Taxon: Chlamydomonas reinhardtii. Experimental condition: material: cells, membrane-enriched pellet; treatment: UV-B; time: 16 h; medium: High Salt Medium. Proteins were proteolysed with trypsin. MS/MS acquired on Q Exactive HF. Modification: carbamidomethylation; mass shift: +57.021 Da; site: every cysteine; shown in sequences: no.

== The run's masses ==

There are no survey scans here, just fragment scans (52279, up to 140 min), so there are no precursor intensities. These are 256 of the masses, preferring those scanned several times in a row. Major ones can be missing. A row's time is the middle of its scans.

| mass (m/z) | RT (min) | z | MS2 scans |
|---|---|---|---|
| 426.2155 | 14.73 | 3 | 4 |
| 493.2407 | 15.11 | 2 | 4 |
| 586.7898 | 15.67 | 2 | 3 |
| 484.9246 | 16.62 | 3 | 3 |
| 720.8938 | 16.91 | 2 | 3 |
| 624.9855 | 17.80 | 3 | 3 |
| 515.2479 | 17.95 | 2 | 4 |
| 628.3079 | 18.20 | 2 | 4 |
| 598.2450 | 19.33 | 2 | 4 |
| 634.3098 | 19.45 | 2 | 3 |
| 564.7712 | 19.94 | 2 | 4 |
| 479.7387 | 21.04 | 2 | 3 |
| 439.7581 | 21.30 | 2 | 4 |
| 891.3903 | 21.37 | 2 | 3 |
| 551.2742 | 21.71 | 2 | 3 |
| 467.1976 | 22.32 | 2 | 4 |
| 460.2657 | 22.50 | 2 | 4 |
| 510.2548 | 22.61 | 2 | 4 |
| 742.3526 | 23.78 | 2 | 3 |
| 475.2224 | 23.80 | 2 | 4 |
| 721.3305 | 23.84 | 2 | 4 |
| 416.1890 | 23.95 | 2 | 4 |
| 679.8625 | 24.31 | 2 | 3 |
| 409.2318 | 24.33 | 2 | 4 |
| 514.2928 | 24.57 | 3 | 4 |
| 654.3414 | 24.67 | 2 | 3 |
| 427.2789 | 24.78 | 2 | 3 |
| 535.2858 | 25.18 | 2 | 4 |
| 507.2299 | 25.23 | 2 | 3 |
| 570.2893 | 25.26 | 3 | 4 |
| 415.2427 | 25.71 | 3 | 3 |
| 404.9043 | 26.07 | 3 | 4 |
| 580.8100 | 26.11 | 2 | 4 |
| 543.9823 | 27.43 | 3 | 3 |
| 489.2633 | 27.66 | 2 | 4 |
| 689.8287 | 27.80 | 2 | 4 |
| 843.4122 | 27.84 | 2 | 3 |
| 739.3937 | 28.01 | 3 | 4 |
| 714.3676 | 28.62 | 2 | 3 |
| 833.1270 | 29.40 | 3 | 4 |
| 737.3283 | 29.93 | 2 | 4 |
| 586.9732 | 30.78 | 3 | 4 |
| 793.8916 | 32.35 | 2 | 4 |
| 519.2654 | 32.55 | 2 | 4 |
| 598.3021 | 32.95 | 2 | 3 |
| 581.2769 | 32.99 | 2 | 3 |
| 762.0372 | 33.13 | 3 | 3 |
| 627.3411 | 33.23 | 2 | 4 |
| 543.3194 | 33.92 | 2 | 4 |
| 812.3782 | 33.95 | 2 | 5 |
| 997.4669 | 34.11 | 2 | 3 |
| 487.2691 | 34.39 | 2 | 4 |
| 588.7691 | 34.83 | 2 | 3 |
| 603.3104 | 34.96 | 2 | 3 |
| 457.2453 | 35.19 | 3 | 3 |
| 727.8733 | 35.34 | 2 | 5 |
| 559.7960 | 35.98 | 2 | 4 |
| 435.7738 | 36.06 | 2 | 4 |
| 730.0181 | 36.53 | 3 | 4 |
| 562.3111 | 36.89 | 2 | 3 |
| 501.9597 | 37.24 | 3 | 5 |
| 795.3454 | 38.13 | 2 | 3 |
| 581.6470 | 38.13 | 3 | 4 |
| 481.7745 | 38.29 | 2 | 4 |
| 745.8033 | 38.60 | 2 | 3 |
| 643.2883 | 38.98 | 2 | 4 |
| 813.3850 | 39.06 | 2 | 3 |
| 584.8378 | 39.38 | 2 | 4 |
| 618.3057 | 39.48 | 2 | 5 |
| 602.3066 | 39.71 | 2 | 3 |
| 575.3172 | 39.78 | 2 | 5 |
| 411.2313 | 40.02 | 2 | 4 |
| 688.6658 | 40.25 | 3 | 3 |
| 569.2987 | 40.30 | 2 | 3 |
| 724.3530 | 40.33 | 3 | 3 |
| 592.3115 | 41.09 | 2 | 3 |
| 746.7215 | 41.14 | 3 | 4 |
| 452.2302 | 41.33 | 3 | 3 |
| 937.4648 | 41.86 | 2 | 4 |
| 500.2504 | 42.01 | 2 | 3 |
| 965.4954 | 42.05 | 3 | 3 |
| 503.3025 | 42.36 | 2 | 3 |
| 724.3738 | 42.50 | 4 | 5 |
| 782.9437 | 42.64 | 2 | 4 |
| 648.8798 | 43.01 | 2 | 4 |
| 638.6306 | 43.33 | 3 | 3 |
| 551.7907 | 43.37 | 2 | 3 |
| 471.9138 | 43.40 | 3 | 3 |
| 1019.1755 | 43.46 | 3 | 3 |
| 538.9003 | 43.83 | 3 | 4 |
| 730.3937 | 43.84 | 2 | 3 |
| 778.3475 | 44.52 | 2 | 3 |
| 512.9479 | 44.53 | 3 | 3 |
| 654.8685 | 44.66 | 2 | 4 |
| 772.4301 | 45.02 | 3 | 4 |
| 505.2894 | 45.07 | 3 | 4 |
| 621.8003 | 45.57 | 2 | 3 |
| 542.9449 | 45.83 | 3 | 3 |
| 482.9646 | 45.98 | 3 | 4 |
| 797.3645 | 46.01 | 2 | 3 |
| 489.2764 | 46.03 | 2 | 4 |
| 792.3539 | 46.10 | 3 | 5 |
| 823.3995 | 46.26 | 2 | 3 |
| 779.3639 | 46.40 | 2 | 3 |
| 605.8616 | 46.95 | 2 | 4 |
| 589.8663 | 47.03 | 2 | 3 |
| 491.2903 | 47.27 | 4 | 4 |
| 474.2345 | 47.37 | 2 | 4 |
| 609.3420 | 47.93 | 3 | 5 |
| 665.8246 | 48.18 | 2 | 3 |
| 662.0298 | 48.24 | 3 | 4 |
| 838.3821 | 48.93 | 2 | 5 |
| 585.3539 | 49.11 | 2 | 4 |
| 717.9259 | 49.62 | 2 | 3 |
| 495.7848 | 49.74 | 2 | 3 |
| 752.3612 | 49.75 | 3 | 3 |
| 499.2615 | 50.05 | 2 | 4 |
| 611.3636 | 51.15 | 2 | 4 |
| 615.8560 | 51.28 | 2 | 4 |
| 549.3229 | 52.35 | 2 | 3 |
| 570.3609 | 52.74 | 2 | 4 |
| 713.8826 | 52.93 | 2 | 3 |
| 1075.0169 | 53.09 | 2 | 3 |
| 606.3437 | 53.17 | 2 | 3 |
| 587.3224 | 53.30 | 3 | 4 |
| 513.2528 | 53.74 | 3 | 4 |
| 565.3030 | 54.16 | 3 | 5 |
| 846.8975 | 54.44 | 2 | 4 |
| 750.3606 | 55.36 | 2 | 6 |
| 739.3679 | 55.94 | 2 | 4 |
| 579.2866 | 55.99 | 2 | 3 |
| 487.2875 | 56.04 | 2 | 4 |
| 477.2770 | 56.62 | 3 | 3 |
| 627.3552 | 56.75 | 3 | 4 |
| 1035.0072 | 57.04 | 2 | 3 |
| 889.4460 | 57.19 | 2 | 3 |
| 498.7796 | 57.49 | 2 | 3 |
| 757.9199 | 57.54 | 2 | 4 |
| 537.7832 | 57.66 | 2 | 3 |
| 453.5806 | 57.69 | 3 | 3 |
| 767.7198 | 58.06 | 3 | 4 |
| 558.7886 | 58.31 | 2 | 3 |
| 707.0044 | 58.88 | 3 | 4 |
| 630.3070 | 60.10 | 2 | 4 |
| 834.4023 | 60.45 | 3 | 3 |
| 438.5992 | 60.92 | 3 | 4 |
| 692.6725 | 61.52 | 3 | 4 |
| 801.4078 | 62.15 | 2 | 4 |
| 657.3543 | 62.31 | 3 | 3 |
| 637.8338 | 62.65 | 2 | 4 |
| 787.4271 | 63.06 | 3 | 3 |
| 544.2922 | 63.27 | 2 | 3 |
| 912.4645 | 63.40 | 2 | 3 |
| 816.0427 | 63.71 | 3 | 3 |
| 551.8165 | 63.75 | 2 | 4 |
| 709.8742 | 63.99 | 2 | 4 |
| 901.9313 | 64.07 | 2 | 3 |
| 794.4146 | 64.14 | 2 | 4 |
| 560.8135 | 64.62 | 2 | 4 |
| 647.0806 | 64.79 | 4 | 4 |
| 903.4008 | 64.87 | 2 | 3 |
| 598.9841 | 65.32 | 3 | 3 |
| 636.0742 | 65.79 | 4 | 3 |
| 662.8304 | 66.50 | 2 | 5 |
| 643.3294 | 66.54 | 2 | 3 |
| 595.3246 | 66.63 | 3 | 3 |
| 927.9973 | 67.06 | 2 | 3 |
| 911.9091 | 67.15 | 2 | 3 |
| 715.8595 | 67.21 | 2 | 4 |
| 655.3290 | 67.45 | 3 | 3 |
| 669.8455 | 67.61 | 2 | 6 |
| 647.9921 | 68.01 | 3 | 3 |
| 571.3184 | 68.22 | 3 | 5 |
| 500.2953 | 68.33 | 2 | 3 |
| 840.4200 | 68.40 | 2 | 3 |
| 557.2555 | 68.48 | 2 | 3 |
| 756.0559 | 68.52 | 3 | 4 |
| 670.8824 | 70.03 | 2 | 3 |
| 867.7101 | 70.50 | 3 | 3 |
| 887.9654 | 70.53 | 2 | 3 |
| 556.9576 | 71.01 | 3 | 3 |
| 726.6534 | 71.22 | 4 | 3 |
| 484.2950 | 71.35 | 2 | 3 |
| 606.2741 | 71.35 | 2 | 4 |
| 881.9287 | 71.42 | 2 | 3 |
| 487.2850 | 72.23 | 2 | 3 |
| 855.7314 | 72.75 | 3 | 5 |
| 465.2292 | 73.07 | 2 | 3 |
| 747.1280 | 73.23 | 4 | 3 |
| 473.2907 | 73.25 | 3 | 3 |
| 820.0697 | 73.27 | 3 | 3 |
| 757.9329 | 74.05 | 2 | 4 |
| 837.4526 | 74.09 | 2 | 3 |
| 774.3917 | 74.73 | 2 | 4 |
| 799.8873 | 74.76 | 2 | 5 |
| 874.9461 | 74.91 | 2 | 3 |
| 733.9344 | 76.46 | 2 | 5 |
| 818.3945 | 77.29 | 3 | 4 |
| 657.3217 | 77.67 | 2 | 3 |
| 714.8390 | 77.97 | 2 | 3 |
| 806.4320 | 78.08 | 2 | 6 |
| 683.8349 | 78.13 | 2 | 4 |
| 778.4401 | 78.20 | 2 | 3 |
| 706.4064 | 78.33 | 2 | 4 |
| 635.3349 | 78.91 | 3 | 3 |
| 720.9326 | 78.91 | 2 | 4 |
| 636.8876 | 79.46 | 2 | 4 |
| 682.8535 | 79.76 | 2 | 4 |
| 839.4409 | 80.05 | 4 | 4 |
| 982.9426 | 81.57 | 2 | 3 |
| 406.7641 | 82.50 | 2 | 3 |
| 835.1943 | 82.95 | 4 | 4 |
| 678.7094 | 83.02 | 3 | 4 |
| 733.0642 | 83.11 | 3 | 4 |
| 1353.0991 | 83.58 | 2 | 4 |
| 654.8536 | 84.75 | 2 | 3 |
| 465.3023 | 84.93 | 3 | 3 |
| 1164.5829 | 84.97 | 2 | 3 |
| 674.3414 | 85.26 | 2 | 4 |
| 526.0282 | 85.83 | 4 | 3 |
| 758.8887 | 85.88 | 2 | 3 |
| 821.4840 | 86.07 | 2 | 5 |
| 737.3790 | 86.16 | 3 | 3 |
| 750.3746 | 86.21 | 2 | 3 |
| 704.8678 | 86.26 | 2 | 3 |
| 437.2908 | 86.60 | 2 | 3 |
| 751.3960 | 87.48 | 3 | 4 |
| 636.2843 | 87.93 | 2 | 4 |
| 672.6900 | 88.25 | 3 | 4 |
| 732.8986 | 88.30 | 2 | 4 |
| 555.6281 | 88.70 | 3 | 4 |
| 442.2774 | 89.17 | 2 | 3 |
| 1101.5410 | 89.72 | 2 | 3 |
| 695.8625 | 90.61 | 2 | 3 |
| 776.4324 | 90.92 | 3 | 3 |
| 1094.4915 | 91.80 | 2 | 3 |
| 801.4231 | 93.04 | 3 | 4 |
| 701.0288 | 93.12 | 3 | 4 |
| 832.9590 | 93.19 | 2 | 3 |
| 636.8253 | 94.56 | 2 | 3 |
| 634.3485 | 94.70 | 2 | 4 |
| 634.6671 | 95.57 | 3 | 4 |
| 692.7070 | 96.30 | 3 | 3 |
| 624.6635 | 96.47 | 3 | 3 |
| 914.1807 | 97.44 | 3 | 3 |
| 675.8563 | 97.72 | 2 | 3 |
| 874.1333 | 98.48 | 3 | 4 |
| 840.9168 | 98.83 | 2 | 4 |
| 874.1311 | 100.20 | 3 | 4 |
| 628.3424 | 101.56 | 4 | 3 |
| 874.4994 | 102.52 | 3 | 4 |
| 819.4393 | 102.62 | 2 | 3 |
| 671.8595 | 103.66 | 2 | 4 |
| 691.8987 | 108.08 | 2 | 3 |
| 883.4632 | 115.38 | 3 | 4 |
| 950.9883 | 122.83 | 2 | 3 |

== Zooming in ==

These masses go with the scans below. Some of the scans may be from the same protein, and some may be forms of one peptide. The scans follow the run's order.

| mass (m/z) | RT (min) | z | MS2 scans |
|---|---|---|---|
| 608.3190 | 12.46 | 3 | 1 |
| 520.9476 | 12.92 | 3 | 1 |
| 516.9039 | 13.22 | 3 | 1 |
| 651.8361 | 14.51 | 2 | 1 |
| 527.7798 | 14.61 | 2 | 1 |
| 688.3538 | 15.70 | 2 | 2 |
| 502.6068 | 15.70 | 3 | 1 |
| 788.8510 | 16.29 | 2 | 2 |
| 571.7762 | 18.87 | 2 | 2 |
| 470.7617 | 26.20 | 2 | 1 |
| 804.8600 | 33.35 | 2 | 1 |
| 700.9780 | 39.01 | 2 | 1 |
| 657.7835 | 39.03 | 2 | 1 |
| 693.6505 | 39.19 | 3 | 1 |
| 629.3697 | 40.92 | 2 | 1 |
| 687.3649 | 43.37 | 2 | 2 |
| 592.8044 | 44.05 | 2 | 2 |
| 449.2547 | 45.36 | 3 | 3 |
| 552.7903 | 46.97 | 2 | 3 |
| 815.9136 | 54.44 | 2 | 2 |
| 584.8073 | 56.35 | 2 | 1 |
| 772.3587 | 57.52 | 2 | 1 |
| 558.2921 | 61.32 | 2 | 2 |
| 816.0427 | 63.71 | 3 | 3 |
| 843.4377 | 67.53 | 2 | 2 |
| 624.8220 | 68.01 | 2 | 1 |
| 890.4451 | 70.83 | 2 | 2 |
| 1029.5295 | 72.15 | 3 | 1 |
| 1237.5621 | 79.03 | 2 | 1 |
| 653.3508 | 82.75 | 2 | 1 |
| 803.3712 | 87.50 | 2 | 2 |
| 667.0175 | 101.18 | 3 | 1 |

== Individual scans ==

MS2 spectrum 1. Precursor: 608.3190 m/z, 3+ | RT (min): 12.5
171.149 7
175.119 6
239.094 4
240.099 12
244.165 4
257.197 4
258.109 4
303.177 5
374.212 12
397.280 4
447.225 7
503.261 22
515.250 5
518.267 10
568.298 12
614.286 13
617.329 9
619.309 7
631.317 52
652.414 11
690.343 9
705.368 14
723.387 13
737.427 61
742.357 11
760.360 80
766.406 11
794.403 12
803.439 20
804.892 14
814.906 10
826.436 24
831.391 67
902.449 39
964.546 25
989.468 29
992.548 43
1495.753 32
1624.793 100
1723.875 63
Proposed peptide: VVERPVGPSAAEQEAQR
Conf.: near certain
Explained peaks: 171.149 is a2 | 175.119 is y1 | 240.099 is internal EQ-H2O | 258.109 is internal EQ | 303.177 is y2 | 374.212 is y3 | 503.261 is y4 | 614.286 is y5-NH3 | 631.317 is y5 | 737.427 is b7 | 742.357 is y6-H2O | 760.360 is y6 | 831.391 is y7 | 902.449 is y8 | 989.468 is y9 | 992.548 is b10 | 1495.753 is y14 | 1624.793 is y15 | 1723.875 is y16

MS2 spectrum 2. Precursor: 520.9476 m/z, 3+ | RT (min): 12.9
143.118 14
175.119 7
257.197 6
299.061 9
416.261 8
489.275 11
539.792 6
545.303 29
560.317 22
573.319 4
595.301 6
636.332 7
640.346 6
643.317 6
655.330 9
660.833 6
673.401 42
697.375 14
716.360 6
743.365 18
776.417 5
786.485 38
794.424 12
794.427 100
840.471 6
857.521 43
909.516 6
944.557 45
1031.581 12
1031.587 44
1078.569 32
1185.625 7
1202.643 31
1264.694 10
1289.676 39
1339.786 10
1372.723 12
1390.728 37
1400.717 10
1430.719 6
Proposed peptide: AVTSGNSSALKEQLR
Conf.: near certain
Explained peaks: 143.118 is a2 | 175.119 is y1 | 416.261 is y3 | 545.303 is y4 | 573.319 is y10^2 | 636.332 is y12-H2O^2 | 673.401 is y5 | 786.485 is y6 | 857.521 is y7 | 944.557 is y8 | 1031.587 is y9 | 1185.625 is y11-NH3 | 1202.643 is y11 | 1289.676 is y12 | 1372.723 is y13-H2O | 1390.728 is y13

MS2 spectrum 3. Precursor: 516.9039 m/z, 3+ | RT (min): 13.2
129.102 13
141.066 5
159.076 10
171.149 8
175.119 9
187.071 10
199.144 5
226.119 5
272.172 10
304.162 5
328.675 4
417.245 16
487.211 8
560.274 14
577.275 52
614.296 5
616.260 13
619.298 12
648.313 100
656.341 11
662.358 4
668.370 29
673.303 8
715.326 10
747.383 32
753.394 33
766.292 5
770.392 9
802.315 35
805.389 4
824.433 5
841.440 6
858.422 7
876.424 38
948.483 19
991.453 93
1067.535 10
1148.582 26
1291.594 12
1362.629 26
Proposed peptide: GEAGDKDEVACLER
Conf.: near certain
Explained peaks: 159.076 is a2 | 175.119 is y1 | 187.071 is b2 | 304.162 is y2 | 417.245 is y3 | 560.274 is y9^2 | 577.275 is y4 | 648.313 is y5 | 673.303 is y12-NH3^2 | 747.383 is y6 | 802.315 is b8 | 858.422 is y7-H2O | 876.424 is y7 | 991.453 is y8 | 1291.594 is y11 | 1362.629 is y12

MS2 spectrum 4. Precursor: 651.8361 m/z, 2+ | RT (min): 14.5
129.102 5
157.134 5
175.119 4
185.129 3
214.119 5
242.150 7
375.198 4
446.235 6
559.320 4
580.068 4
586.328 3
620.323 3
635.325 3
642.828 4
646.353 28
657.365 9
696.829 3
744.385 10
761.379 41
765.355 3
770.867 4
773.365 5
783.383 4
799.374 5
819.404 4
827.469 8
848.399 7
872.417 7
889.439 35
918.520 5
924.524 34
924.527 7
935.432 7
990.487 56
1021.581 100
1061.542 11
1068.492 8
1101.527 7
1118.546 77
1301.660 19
Proposed peptide: ALGATQDSLAAER
Conf.: near certain
Explained peaks: 157.134 is a2 | 175.119 is y1 | 185.129 is b2 | 242.150 is b3 | 375.198 is y3 | 446.235 is y4 | 559.320 is y5 | 642.828 is precursor-H2O^2 | 646.353 is y6 | 761.379 is y7 | 872.417 is y8-NH3 | 889.439 is y8 | 990.487 is y9 | 1101.527 is y11-NH3 | 1118.546 is y11

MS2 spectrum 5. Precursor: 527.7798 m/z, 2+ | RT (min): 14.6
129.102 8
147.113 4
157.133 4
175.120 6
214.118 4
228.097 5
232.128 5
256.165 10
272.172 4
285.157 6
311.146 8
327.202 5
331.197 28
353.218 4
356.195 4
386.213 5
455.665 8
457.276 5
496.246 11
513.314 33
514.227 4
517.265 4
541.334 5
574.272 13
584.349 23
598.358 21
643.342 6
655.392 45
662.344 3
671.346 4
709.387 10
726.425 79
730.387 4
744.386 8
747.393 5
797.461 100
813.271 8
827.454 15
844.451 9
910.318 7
Proposed peptide: (+27.99)-AGATQGPLPSK
Conf.: likely
Explained peaks: 129.102 is y1-H2O | 147.113 is y1 | 228.097 is b3 | 331.197 is y3 | 514.227 is b6 | 541.334 is y5 | 598.358 is y6 | 709.387 is y7-NH3 | 726.425 is y7 | 827.454 is y8

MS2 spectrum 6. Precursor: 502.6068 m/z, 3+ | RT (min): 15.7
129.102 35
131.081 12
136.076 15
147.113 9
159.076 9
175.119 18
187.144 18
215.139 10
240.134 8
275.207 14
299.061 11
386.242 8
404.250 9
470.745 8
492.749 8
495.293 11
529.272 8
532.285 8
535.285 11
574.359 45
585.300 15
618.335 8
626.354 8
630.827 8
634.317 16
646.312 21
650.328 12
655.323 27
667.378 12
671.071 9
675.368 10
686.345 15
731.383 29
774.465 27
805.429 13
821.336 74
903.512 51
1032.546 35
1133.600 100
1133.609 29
Proposed peptide: SATLTEESLAVEKK
Conf.: near certain
Explained peaks: 129.102 is y1-H2O | 131.081 is a2 | 147.113 is y1 | 159.076 is b2 | 275.207 is y2 | 386.242 is y3-H2O | 404.250 is y3 | 574.359 is y5 | 774.465 is y7 | 903.512 is y8 | 1032.546 is y9 | 1133.609 is y10

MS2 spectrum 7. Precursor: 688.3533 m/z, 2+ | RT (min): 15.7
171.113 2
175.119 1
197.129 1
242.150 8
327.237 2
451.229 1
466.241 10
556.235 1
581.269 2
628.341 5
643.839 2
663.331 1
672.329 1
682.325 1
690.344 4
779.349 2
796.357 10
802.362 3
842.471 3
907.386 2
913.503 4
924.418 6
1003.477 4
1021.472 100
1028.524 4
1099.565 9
Proposed peptide: LGAIPQNTN(+0.98)YQR
Conf.: near certain
Explained peaks: 171.113 is b2 | 175.119 is y1 | 242.150 is b3 | 466.241 is y3 | 556.235 is internal PQNTN(+0.98) | 581.269 is y4 | 796.357 is y6 | 907.386 is y7-NH3 | 924.418 is y7 | 1021.472 is y8

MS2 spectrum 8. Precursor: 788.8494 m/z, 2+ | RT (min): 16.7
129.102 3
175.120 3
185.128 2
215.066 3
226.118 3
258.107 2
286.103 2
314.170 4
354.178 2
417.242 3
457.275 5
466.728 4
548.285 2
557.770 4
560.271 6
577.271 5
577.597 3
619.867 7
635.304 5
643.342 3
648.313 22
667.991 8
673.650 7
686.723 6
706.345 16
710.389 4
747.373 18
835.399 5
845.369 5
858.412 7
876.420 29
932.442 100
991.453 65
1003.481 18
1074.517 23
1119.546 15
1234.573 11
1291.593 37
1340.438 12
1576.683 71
Compared with scan 3, the neutral mass is about 27.99 Da heavier. The peaks in common include scan 3's y3, y4, y5, y6, y7, y8, y9^2 and y11. Moved by the same mass: that scan's b2 to 215.066.
Proposed peptide: (+27.99)-GEAGDKDEVACLER
Conf.: very likely
Explained peaks: 175.120 is y1 | 215.066 is b2 | 258.107 is a3 | 286.103 is b3 | 417.242 is y3 | 560.271 is y9^2 | 577.271 is y4 | 648.313 is y5 | 747.373 is y6 | 858.412 is y7-H2O | 876.420 is y7 | 991.453 is y8 | 1119.546 is y9 | 1234.573 is y10 | 1291.593 is y11 | 1576.683 is precursor

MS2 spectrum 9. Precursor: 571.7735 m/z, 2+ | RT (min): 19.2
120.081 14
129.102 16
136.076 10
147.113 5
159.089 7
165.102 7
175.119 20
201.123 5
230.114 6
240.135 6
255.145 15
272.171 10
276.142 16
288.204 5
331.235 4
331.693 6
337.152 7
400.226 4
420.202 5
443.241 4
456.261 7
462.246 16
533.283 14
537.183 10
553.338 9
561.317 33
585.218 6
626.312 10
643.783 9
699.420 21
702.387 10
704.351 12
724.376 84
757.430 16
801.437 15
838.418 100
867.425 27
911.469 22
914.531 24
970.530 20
Proposed peptide: FQYEEDIAK
Conf.: toss-up
Explained peaks: 120.081 is immonium F | 129.102 is y1-H2O | 136.076 is immonium Y | 147.113 is y1 | 201.123 is y2-NH3 | 331.235 is y3 | 704.351 is y6 | 867.425 is y7

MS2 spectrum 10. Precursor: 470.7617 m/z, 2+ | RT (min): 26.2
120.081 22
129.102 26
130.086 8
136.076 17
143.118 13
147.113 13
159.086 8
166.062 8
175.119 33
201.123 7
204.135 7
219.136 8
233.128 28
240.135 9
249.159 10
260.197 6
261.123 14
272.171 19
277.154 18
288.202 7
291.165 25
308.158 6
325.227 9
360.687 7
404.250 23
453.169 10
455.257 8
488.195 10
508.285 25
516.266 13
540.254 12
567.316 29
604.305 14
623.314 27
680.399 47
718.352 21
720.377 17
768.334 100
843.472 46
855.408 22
Proposed peptide: PYLYLSGK
Conf.: near certain
Explained peaks: 129.102 is y1-H2O | 130.086 is y1-NH3 | 136.076 is immonium Y | 147.113 is y1 | 204.135 is y2 | 233.128 is a2 | 261.123 is b2 | 291.165 is y3 | 404.250 is y4 | 567.316 is y5 | 680.399 is y6 | 843.472 is y7

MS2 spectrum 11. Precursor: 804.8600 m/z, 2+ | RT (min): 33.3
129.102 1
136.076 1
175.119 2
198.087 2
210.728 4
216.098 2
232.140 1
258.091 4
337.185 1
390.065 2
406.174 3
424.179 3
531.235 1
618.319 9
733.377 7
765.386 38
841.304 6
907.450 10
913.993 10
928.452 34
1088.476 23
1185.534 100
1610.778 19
Proposed peptide: (-17.03)-QPAGSPCYFGSPTTR
Conf.: very likely
Explained peaks: 136.076 is immonium Y | 175.119 is y1 | 198.087 is internal AGS-H2O | 216.098 is internal AGS | 258.091 is internal PC | 406.174 is b5-H2O | 424.179 is b5 | 618.319 is y6 | 765.386 is y7 | 928.452 is y8 | 1088.476 is y9 | 1185.534 is y10

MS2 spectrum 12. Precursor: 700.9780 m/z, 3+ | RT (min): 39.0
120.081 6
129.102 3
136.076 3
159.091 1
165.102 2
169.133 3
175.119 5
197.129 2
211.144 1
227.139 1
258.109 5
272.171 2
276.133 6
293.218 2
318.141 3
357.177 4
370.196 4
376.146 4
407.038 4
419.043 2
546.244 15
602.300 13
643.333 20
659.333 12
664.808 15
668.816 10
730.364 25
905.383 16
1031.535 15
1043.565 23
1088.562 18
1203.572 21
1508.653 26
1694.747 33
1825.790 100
Proposed peptide: FQMSVINGDQNDAINCPR and a sodium ion in place of a proton (+21.982 Da), position not fixed by the fragments
Conf.: toss-up
Explained peaks: 120.081 is immonium F | 175.119 is y1 | 272.171 is y2 | 276.133 is b2 | 357.177 is y6-NH3^2 | 546.244 is y4 | 659.333 is y5 | 730.364 is y6 | 1508.653 is y13 | 1694.747 is y15 | 1825.790 is y16

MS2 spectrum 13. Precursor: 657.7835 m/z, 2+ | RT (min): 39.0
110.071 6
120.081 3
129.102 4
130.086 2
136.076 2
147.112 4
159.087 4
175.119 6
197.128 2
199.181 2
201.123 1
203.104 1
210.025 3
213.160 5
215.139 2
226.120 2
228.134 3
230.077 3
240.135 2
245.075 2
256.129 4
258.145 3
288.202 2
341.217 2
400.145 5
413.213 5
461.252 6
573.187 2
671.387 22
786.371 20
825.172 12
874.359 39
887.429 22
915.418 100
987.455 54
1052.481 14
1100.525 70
Proposed peptide: (+27.99)-LRDPFEEHED
Conf.: long shot
Explained peaks: 110.071 is immonium H | 120.081 is immonium F | 245.075 is y2-H2O | 400.145 is y3 | 413.213 is b3 | 786.371 is b6 | 887.429 is a7 | 915.418 is b7 | 1052.481 is b8

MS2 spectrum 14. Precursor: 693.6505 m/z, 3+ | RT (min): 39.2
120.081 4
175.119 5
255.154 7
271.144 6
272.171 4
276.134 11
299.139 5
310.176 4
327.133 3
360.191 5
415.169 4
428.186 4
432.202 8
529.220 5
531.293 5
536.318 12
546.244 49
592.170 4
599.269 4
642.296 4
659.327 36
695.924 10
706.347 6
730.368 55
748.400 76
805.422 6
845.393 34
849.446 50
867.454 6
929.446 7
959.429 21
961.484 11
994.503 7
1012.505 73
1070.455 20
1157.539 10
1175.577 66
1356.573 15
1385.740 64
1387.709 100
Proposed peptide: FQMSVINGDQNDAINCPR
Conf.: near certain
Explained peaks: 120.081 is immonium F | 175.119 is y1 | 272.171 is y2 | 276.134 is b2 | 432.202 is y3 | 529.220 is y4-NH3 | 546.244 is y4 | 642.296 is y5-NH3 | 659.327 is y5 | 730.368 is y6 | 845.393 is y7 | 959.429 is y8

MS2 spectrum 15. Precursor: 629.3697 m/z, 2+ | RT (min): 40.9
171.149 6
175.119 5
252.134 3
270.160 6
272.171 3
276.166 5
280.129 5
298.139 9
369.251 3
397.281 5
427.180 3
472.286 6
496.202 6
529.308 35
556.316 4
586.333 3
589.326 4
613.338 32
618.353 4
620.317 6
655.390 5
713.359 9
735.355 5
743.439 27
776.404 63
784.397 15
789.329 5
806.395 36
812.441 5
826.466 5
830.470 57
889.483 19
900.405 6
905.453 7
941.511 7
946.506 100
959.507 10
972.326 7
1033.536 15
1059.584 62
Proposed peptide: VVIGLYGNAVPR
Conf.: near certain
Explained peaks: 171.149 is a2 | 175.119 is y1 | 272.171 is y2 | 369.251 is b4 | 556.316 is y5 | 613.338 is y6 | 776.404 is y7 | 889.483 is y8 | 946.506 is y9 | 1059.584 is y10

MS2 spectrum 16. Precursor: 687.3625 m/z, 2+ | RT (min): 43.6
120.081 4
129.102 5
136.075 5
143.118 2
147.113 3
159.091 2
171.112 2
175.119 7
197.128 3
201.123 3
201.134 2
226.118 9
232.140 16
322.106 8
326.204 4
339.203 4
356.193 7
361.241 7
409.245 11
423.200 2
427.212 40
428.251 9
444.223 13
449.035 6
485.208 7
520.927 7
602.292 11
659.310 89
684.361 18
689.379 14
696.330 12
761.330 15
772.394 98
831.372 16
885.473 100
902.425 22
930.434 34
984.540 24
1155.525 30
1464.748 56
Proposed peptide: GGQFVLLGSAPDGR
Conf.: near certain
Explained peaks: 120.081 is immonium F | 143.118 is internal LG-CO | 171.112 is internal LG | 175.119 is y1 | 232.140 is y2 | 444.223 is y4 | 602.292 is y6 | 659.310 is y7 | 772.394 is y8 | 885.473 is y9 | 984.540 is y10

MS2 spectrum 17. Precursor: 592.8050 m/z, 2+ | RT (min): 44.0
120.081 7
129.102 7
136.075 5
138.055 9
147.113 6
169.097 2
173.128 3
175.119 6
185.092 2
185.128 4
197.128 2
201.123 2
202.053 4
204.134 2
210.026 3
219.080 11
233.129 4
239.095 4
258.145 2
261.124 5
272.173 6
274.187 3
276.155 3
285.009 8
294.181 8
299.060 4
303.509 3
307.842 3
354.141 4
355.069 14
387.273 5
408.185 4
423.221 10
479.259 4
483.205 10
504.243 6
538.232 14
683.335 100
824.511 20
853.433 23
Proposed peptide: AM(+15.99)IAVPYFEK
Conf.: near certain
Explained peaks: 120.081 is immonium F | 129.102 is y1-H2O | 136.075 is immonium Y | 147.113 is y1 | 185.128 is internal IA | 197.128 is internal VP | 219.080 is b2 | 233.129 is internal M(+15.99)I-CO | 258.145 is y2-H2O | 261.124 is internal M(+15.99)I | 276.155 is y2 | 423.221 is y3 | 683.335 is y5 | 853.433 is y7

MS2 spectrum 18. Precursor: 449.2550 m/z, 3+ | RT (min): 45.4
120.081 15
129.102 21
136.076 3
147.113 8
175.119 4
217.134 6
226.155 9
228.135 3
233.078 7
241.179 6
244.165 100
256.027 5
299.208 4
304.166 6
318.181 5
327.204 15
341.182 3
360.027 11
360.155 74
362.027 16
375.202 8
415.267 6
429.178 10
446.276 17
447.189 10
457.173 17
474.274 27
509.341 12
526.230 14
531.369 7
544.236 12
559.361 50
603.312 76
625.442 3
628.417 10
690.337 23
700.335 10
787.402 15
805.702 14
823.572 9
Proposed peptide: LKAVFPSPFDPK
Conf.: very likely
Explained peaks: 120.081 is immonium F | 129.102 is y1-H2O | 147.113 is y1 | 226.155 is y2-H2O | 244.165 is y2 | 299.208 is internal KAV | 318.181 is internal AVF | 341.182 is y3-H2O | 360.155 is internal PFD | 446.276 is internal KAVF | 447.189 is internal SPFD | 531.369 is a5 | 544.236 is internal PSPFD | 559.361 is b5 | 603.312 is y5 | 690.337 is y6 | 787.402 is y7

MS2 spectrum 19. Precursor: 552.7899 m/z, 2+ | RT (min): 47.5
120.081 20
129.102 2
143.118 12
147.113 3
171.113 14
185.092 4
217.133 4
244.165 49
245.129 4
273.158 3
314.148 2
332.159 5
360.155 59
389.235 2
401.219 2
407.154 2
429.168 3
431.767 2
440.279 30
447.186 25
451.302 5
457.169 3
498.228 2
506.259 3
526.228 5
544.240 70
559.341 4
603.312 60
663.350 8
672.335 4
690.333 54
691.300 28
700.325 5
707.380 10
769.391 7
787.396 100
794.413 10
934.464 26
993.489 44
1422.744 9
Compared with scan 18, the neutral mass is about 241.18 Da lighter. Recurring here: scan 18's y1, y2, y5 and y7.
Proposed peptide: AVFPSPFDPK
Conf.: near certain
Explained peaks: 120.081 is immonium F | 129.102 is y1-H2O | 143.118 is a2 | 147.113 is y1 | 171.113 is b2 | 185.092 is internal PS | 217.133 is internal FP-CO | 244.165 is y2 | 245.129 is internal FP | 314.148 is internal FPS-H2O | 332.159 is internal FPS | 360.155 is internal PFD | 447.186 is internal SPFD | 506.259 is y4 | 544.240 is internal PSPFD | 603.312 is y5 | 672.335 is y6-H2O | 769.391 is y7-H2O | 787.396 is y7 | 934.464 is y8

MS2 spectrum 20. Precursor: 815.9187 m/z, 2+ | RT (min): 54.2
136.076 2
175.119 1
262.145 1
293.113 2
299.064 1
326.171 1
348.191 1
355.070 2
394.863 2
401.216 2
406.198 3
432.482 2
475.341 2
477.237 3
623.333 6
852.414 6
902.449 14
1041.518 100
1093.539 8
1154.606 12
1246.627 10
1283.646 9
Proposed peptide: ALYELPEAELTPER
Conf.: very likely
Explained peaks: 136.076 is immonium Y | 175.119 is y1 | 293.113 is internal YE | 348.191 is b3 | 401.216 is y3 | 406.198 is internal LYE | 477.237 is b4 | 1041.518 is y9 | 1154.606 is y10 | 1283.646 is y11

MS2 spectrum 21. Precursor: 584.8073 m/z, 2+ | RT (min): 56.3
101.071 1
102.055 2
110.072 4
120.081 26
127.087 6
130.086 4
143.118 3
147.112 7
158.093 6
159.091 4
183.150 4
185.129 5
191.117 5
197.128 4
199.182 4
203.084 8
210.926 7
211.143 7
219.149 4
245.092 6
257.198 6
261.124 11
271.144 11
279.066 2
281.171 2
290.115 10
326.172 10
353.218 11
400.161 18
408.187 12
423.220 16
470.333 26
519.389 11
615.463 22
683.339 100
Relative to scan 17, the neutral mass is about 16.00 Da lighter. Shared peaks include that scan's y1, y3 and y5. Moved by the same mass: scan 17's b2 to 203.084.
Proposed peptide: AMIAVPYFEK
Conf.: very likely
Explained peaks: 102.055 is immonium E | 120.081 is immonium F | 130.086 is y1-NH3 | 147.112 is y1 | 185.129 is internal IA | 197.128 is internal VP | 203.084 is b2 | 261.124 is internal PY | 423.220 is y3 | 683.339 is y5

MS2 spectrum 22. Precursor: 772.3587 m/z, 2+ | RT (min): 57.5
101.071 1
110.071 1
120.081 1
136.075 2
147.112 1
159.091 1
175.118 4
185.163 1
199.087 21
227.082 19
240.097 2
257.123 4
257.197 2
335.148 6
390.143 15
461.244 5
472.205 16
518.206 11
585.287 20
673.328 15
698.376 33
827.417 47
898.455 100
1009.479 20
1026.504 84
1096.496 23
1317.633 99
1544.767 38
Proposed peptide: unassigned

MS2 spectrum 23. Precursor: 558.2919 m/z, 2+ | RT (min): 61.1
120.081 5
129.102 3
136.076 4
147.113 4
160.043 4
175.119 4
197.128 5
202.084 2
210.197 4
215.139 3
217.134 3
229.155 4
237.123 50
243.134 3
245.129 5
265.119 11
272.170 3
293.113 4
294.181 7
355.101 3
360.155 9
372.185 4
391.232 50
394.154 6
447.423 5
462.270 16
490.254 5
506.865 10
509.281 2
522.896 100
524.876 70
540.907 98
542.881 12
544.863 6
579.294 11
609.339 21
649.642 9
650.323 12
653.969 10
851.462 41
Proposed peptide: TYEIFAPFK
Conf.: near certain
Explained peaks: 120.081 is immonium F | 129.102 is y1-H2O | 136.076 is immonium Y | 147.113 is y1 | 237.123 is a2 | 265.119 is b2 | 294.181 is y2 | 391.232 is y3 | 394.154 is b3 | 462.270 is y4 | 609.339 is y5 | 851.462 is y7

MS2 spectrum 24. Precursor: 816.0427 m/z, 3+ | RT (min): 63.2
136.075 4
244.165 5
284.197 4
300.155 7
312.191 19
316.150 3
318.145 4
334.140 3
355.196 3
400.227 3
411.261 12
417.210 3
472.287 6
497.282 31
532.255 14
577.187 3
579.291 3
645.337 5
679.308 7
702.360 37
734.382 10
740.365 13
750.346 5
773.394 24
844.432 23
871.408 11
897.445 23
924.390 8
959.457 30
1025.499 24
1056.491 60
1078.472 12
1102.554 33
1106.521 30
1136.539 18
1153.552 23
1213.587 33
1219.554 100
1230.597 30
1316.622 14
Proposed peptide: TSLNNYCAPGYVFDAAGICQPK
Conf.: very likely
Explained peaks: 136.075 is immonium Y | 244.165 is y2 | 318.145 is internal PGY | 334.140 is internal FDA | 355.196 is y3-NH3 | 417.210 is internal PGYV | 532.255 is y4 | 645.337 is y5 | 679.308 is internal PGYVFD | 702.360 is y6 | 773.394 is y7 | 844.432 is y8 | 924.390 is b8 | 959.457 is y9 | 1078.472 is b10 | 1106.521 is y10
Likely co-fragmented peptide: SLDYQQYFDSPLR/2 at m/z 816.39, with 316.150 is b3 | 472.287 is y4 | 734.382 is y6 | 897.445 is y7 | 1025.499 is y8 | 1316.622 is y10

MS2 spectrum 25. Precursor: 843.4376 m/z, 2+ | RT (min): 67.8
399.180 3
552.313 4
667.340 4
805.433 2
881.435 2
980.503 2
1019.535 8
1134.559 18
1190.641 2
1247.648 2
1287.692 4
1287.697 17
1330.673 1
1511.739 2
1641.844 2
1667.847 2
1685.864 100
Proposed peptide: no confident match

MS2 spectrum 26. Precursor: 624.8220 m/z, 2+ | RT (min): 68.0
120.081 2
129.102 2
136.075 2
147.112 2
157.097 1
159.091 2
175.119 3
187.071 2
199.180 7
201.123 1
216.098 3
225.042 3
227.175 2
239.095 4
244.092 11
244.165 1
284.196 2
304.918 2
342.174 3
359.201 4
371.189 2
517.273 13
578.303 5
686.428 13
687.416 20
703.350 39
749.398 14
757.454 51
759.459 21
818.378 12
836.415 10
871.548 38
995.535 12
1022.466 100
Proposed peptide: LLGFDWGTPSR
Conf.: near certain
Explained peaks: 120.081 is immonium F | 159.091 is immonium W | 175.119 is y1 | 199.180 is a2 | 227.175 is b2 | 284.196 is b3 | 342.174 is y3-NH3 | 359.201 is y3 | 517.273 is y5 | 703.350 is y6 | 818.378 is y7 | 1022.466 is y9

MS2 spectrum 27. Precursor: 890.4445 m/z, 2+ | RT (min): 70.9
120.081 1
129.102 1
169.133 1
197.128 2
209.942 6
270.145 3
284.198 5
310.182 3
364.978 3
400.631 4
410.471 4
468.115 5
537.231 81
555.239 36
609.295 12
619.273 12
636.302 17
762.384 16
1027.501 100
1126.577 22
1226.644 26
Proposed peptide: (-17.03)-QIDNTVVPATSFDVYK
Conf.: very likely
Explained peaks: 120.081 is immonium F | 129.102 is y1-H2O | 197.128 is a2 | 270.145 is internal PAT | 310.182 is y2 | 537.231 is b5-H2O | 555.239 is b5 | 619.273 is internal PATSFD | 636.302 is b6-H2O | 1027.501 is y9 | 1126.577 is y10

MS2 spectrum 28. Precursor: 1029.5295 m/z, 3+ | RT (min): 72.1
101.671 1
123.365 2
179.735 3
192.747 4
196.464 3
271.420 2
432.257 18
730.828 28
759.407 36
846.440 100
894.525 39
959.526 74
Proposed peptide: ALQGTVVGLEDQLAQSSSSNAALSQQASGLR
Conf.: toss-up
Explained peaks: 432.257 is y4 | 759.407 is y7 | 846.440 is y8 | 959.526 is y9

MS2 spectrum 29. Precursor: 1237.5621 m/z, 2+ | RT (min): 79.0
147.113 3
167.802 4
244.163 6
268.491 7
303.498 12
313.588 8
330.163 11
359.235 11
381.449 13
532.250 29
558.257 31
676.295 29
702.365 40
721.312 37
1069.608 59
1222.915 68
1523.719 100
Proposed peptide: (+27.99)-TSLNNYCAPGYVFDAAGICQPK
Conf.: toss-up
Explained peaks: 147.113 is y1 | 244.163 is y2 | 330.163 is b3 | 532.250 is y4 | 558.257 is b5 | 702.365 is y6 | 721.312 is b6

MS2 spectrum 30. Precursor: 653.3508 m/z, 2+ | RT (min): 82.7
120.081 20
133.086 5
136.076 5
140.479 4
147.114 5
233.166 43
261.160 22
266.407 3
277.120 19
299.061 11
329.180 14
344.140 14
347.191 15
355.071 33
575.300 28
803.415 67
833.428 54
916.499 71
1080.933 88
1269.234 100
Proposed peptide: LFEILDDLEAK
Conf.: near certain
Explained peaks: 120.081 is immonium F | 147.114 is y1 | 233.166 is a2 | 261.160 is b2 | 277.120 is internal FE | 329.180 is y3-H2O | 347.191 is y3 | 575.300 is y5 | 803.415 is y7 | 916.499 is y8

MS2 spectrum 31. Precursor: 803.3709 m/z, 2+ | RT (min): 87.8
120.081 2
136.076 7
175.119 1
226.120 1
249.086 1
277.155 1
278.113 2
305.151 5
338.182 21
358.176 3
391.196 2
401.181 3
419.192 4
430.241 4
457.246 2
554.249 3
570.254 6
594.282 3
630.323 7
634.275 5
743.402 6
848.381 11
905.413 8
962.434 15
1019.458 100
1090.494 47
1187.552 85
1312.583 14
Proposed peptide: (+27.99)-LYNPAGGGFFTDYR
Conf.: likely
Explained peaks: 120.081 is immonium F | 136.076 is immonium Y | 175.119 is y1 | 226.120 is internal PAG | 277.155 is a2 | 278.113 is internal YN | 305.151 is b2 | 338.182 is y2 | 391.196 is a3 | 401.181 is b3-H2O | 419.192 is b3 | 570.254 is b5-NH3 | 594.282 is y11^2 | 905.413 is b9 | 962.434 is y8 | 1019.458 is y9 | 1090.494 is y10 | 1187.552 is y11

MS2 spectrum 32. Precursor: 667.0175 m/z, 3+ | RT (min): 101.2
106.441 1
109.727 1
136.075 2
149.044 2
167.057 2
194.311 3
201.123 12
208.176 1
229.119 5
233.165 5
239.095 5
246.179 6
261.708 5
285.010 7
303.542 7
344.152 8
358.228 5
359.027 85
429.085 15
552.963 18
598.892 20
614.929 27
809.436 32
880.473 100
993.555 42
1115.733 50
Proposed peptide: DLSGAAGSSLFLAAEYSIVK
Conf.: very likely
Explained peaks: 136.075 is immonium Y | 201.123 is a2 | 229.119 is b2 | 246.179 is y2 | 809.436 is y7 | 880.473 is y8 | 993.555 is y9

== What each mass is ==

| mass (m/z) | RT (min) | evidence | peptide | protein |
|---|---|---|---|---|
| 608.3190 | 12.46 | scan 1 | VVERPVGPSAAEQEAQR | Uncharacterized protein (A0A2K3DPC8) |
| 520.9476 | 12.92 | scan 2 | AVTSGNSSALKEQLR | Uncharacterized protein (A0A2K3DPC8) |
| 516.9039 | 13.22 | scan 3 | GEAGDKDEVACLER | pyruvate dehydrogenase (acetyl-transferring) (A0A2K3DYL5) |
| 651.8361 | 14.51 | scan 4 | ALGATQDSLAAER | Uncharacterized protein (A0A2K3DPC8) |
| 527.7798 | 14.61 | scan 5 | (+27.99)-AGATQGPLPSK (uncertain) | Pherophorin domain-containing protein (A0A2K3DMI5), if the peptide is right |
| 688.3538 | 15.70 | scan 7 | LGAIPQNTN(+0.98)YQR | Pherophorin domain-containing protein (A0A2K3DMI5) |
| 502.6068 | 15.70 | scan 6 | SATLTEESLAVEKK | Uncharacterized protein (A0A2K3DPC8) |
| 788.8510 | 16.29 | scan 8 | (+27.99)-GEAGDKDEVACLER | pyruvate dehydrogenase (acetyl-transferring) (A0A2K3DYL5) |
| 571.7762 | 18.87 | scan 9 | FQYEEDIAK (uncertain) | Crooked neck protein (A0A2K3CXZ4), if the peptide is right |
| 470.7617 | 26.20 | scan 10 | PYLYLSGK | Pherophorin domain-containing protein (A0A2K3DMI5) |
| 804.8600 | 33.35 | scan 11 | (-17.03)-QPAGSPCYFGSPTTR | Pherophorin domain-containing protein (A0A2K3E1H8) |
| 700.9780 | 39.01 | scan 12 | FQMSVINGDQNDAINCPR, carrying a sodium ion in place of a proton (+21.982 Da) at an undetermined site (only a guess) | Pherophorin domain-containing protein (A0A2K3DMI5), if the peptide is right |
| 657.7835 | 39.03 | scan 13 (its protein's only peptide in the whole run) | (+27.99)-LRDPFEEHED (only a guess) | psbN, if the peptide is right (rests on one peptide) |
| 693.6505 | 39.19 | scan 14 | FQMSVINGDQNDAINCPR | Pherophorin domain-containing protein (A0A2K3DMI5) |
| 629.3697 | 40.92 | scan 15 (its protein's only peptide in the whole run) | VVIGLYGNAVPR | PPIase cyclophilin-type domain-containing protein (A0A2K3D5H7) (rests on one peptide) |
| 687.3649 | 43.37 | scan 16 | GGQFVLLGSAPDGR | starch synthase (A0A2K3D094) |
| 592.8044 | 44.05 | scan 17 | AM(+15.99)IAVPYFEK | Peptidase M3A/M3B catalytic domain-containing protein (A0A2K3E673) |
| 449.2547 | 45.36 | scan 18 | LKAVFPSPFDPK | Pherophorin domain-containing protein (A0A2K3DMI5) |
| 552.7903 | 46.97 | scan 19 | AVFPSPFDPK | Pherophorin domain-containing protein (A0A2K3DMI5) |
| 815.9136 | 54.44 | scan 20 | ALYELPEAELTPER | Peptidase M3A/M3B catalytic domain-containing protein (A0A2K3E673) |
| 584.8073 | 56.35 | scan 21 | AMIAVPYFEK | Peptidase M3A/M3B catalytic domain-containing protein (A0A2K3E673) |
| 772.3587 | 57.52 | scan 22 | unknown | - |
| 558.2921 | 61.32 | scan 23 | TYEIFAPFK | Pherophorin domain-containing protein (A0A2K3DMI5) |
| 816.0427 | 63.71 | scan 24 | TSLNNYCAPGYVFDAAGICQPK | Pherophorin domain-containing protein (A0A2K3DMI5) |
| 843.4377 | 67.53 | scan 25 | unknown | - |
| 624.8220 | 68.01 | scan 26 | LLGFDWGTPSR | Flagellar associated protein (A0A2K3D2B3) |
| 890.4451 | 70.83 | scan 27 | (-17.03)-QIDNTVVPATSFDVYK | Pherophorin domain-containing protein (A0A2K3E1H8) |
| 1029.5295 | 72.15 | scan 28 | ALQGTVVGLEDQLAQSSSSNAALSQQASGLR (uncertain) | Uncharacterized protein (A0A2K3DPC8), if the peptide is right |
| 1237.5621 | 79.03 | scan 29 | (+27.99)-TSLNNYCAPGYVFDAAGICQPK (only a guess) | Pherophorin domain-containing protein (A0A2K3DMI5), if the peptide is right |
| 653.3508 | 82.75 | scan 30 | LFEILDDLEAK | Peptidase M3A/M3B catalytic domain-containing protein (A0A2K3E673) |
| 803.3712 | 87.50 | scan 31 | (+27.99)-LYNPAGGGFFTDYR (uncertain) | Pherophorin domain-containing protein (A0A2K3DMI5), if the peptide is right |
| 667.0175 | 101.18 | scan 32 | DLSGAAGSSLFLAAEYSIVK | Pherophorin domain-containing protein (A0A2K3DMI5) |

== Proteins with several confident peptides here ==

- Scans 1, 2, 4 and 6: 4 peptides of Uncharacterized protein (CHLRE_06g278255v5, A0A2K3DPC8). These scans cover residues 124-138, 192-208, 354-367 and 631-643 of its 1033 residues. Scan 28 may belong here too.
- Scans 7, 10, 14, 18, 19, 23, 24 and 32: 8 peptides of Pherophorin domain-containing protein (CHLRE_06g258800v5, A0A2K3DMI5). These scans cover residues 211-232, 244-263, 578-589, 856-873, 1104-1112, 1221-1232 and 1237-1244 of its 1259 residues. Scans 5, 12, 29 and 31 may belong here too.
- Scans 11 and 27: 2 peptides of Pherophorin domain-containing protein (CHLRE_02g094450v5, A0A2K3E1H8). These scans cover residues 75-89 and 730-745 of its 819 residues.
- Scans 17, 20, 21 and 30: 3 peptides of Peptidase M3A/M3B catalytic domain-containing protein (CHLRE_01g023350v5, A0A2K3E673). These scans cover residues 248-258 and 464-487 of its 669 residues.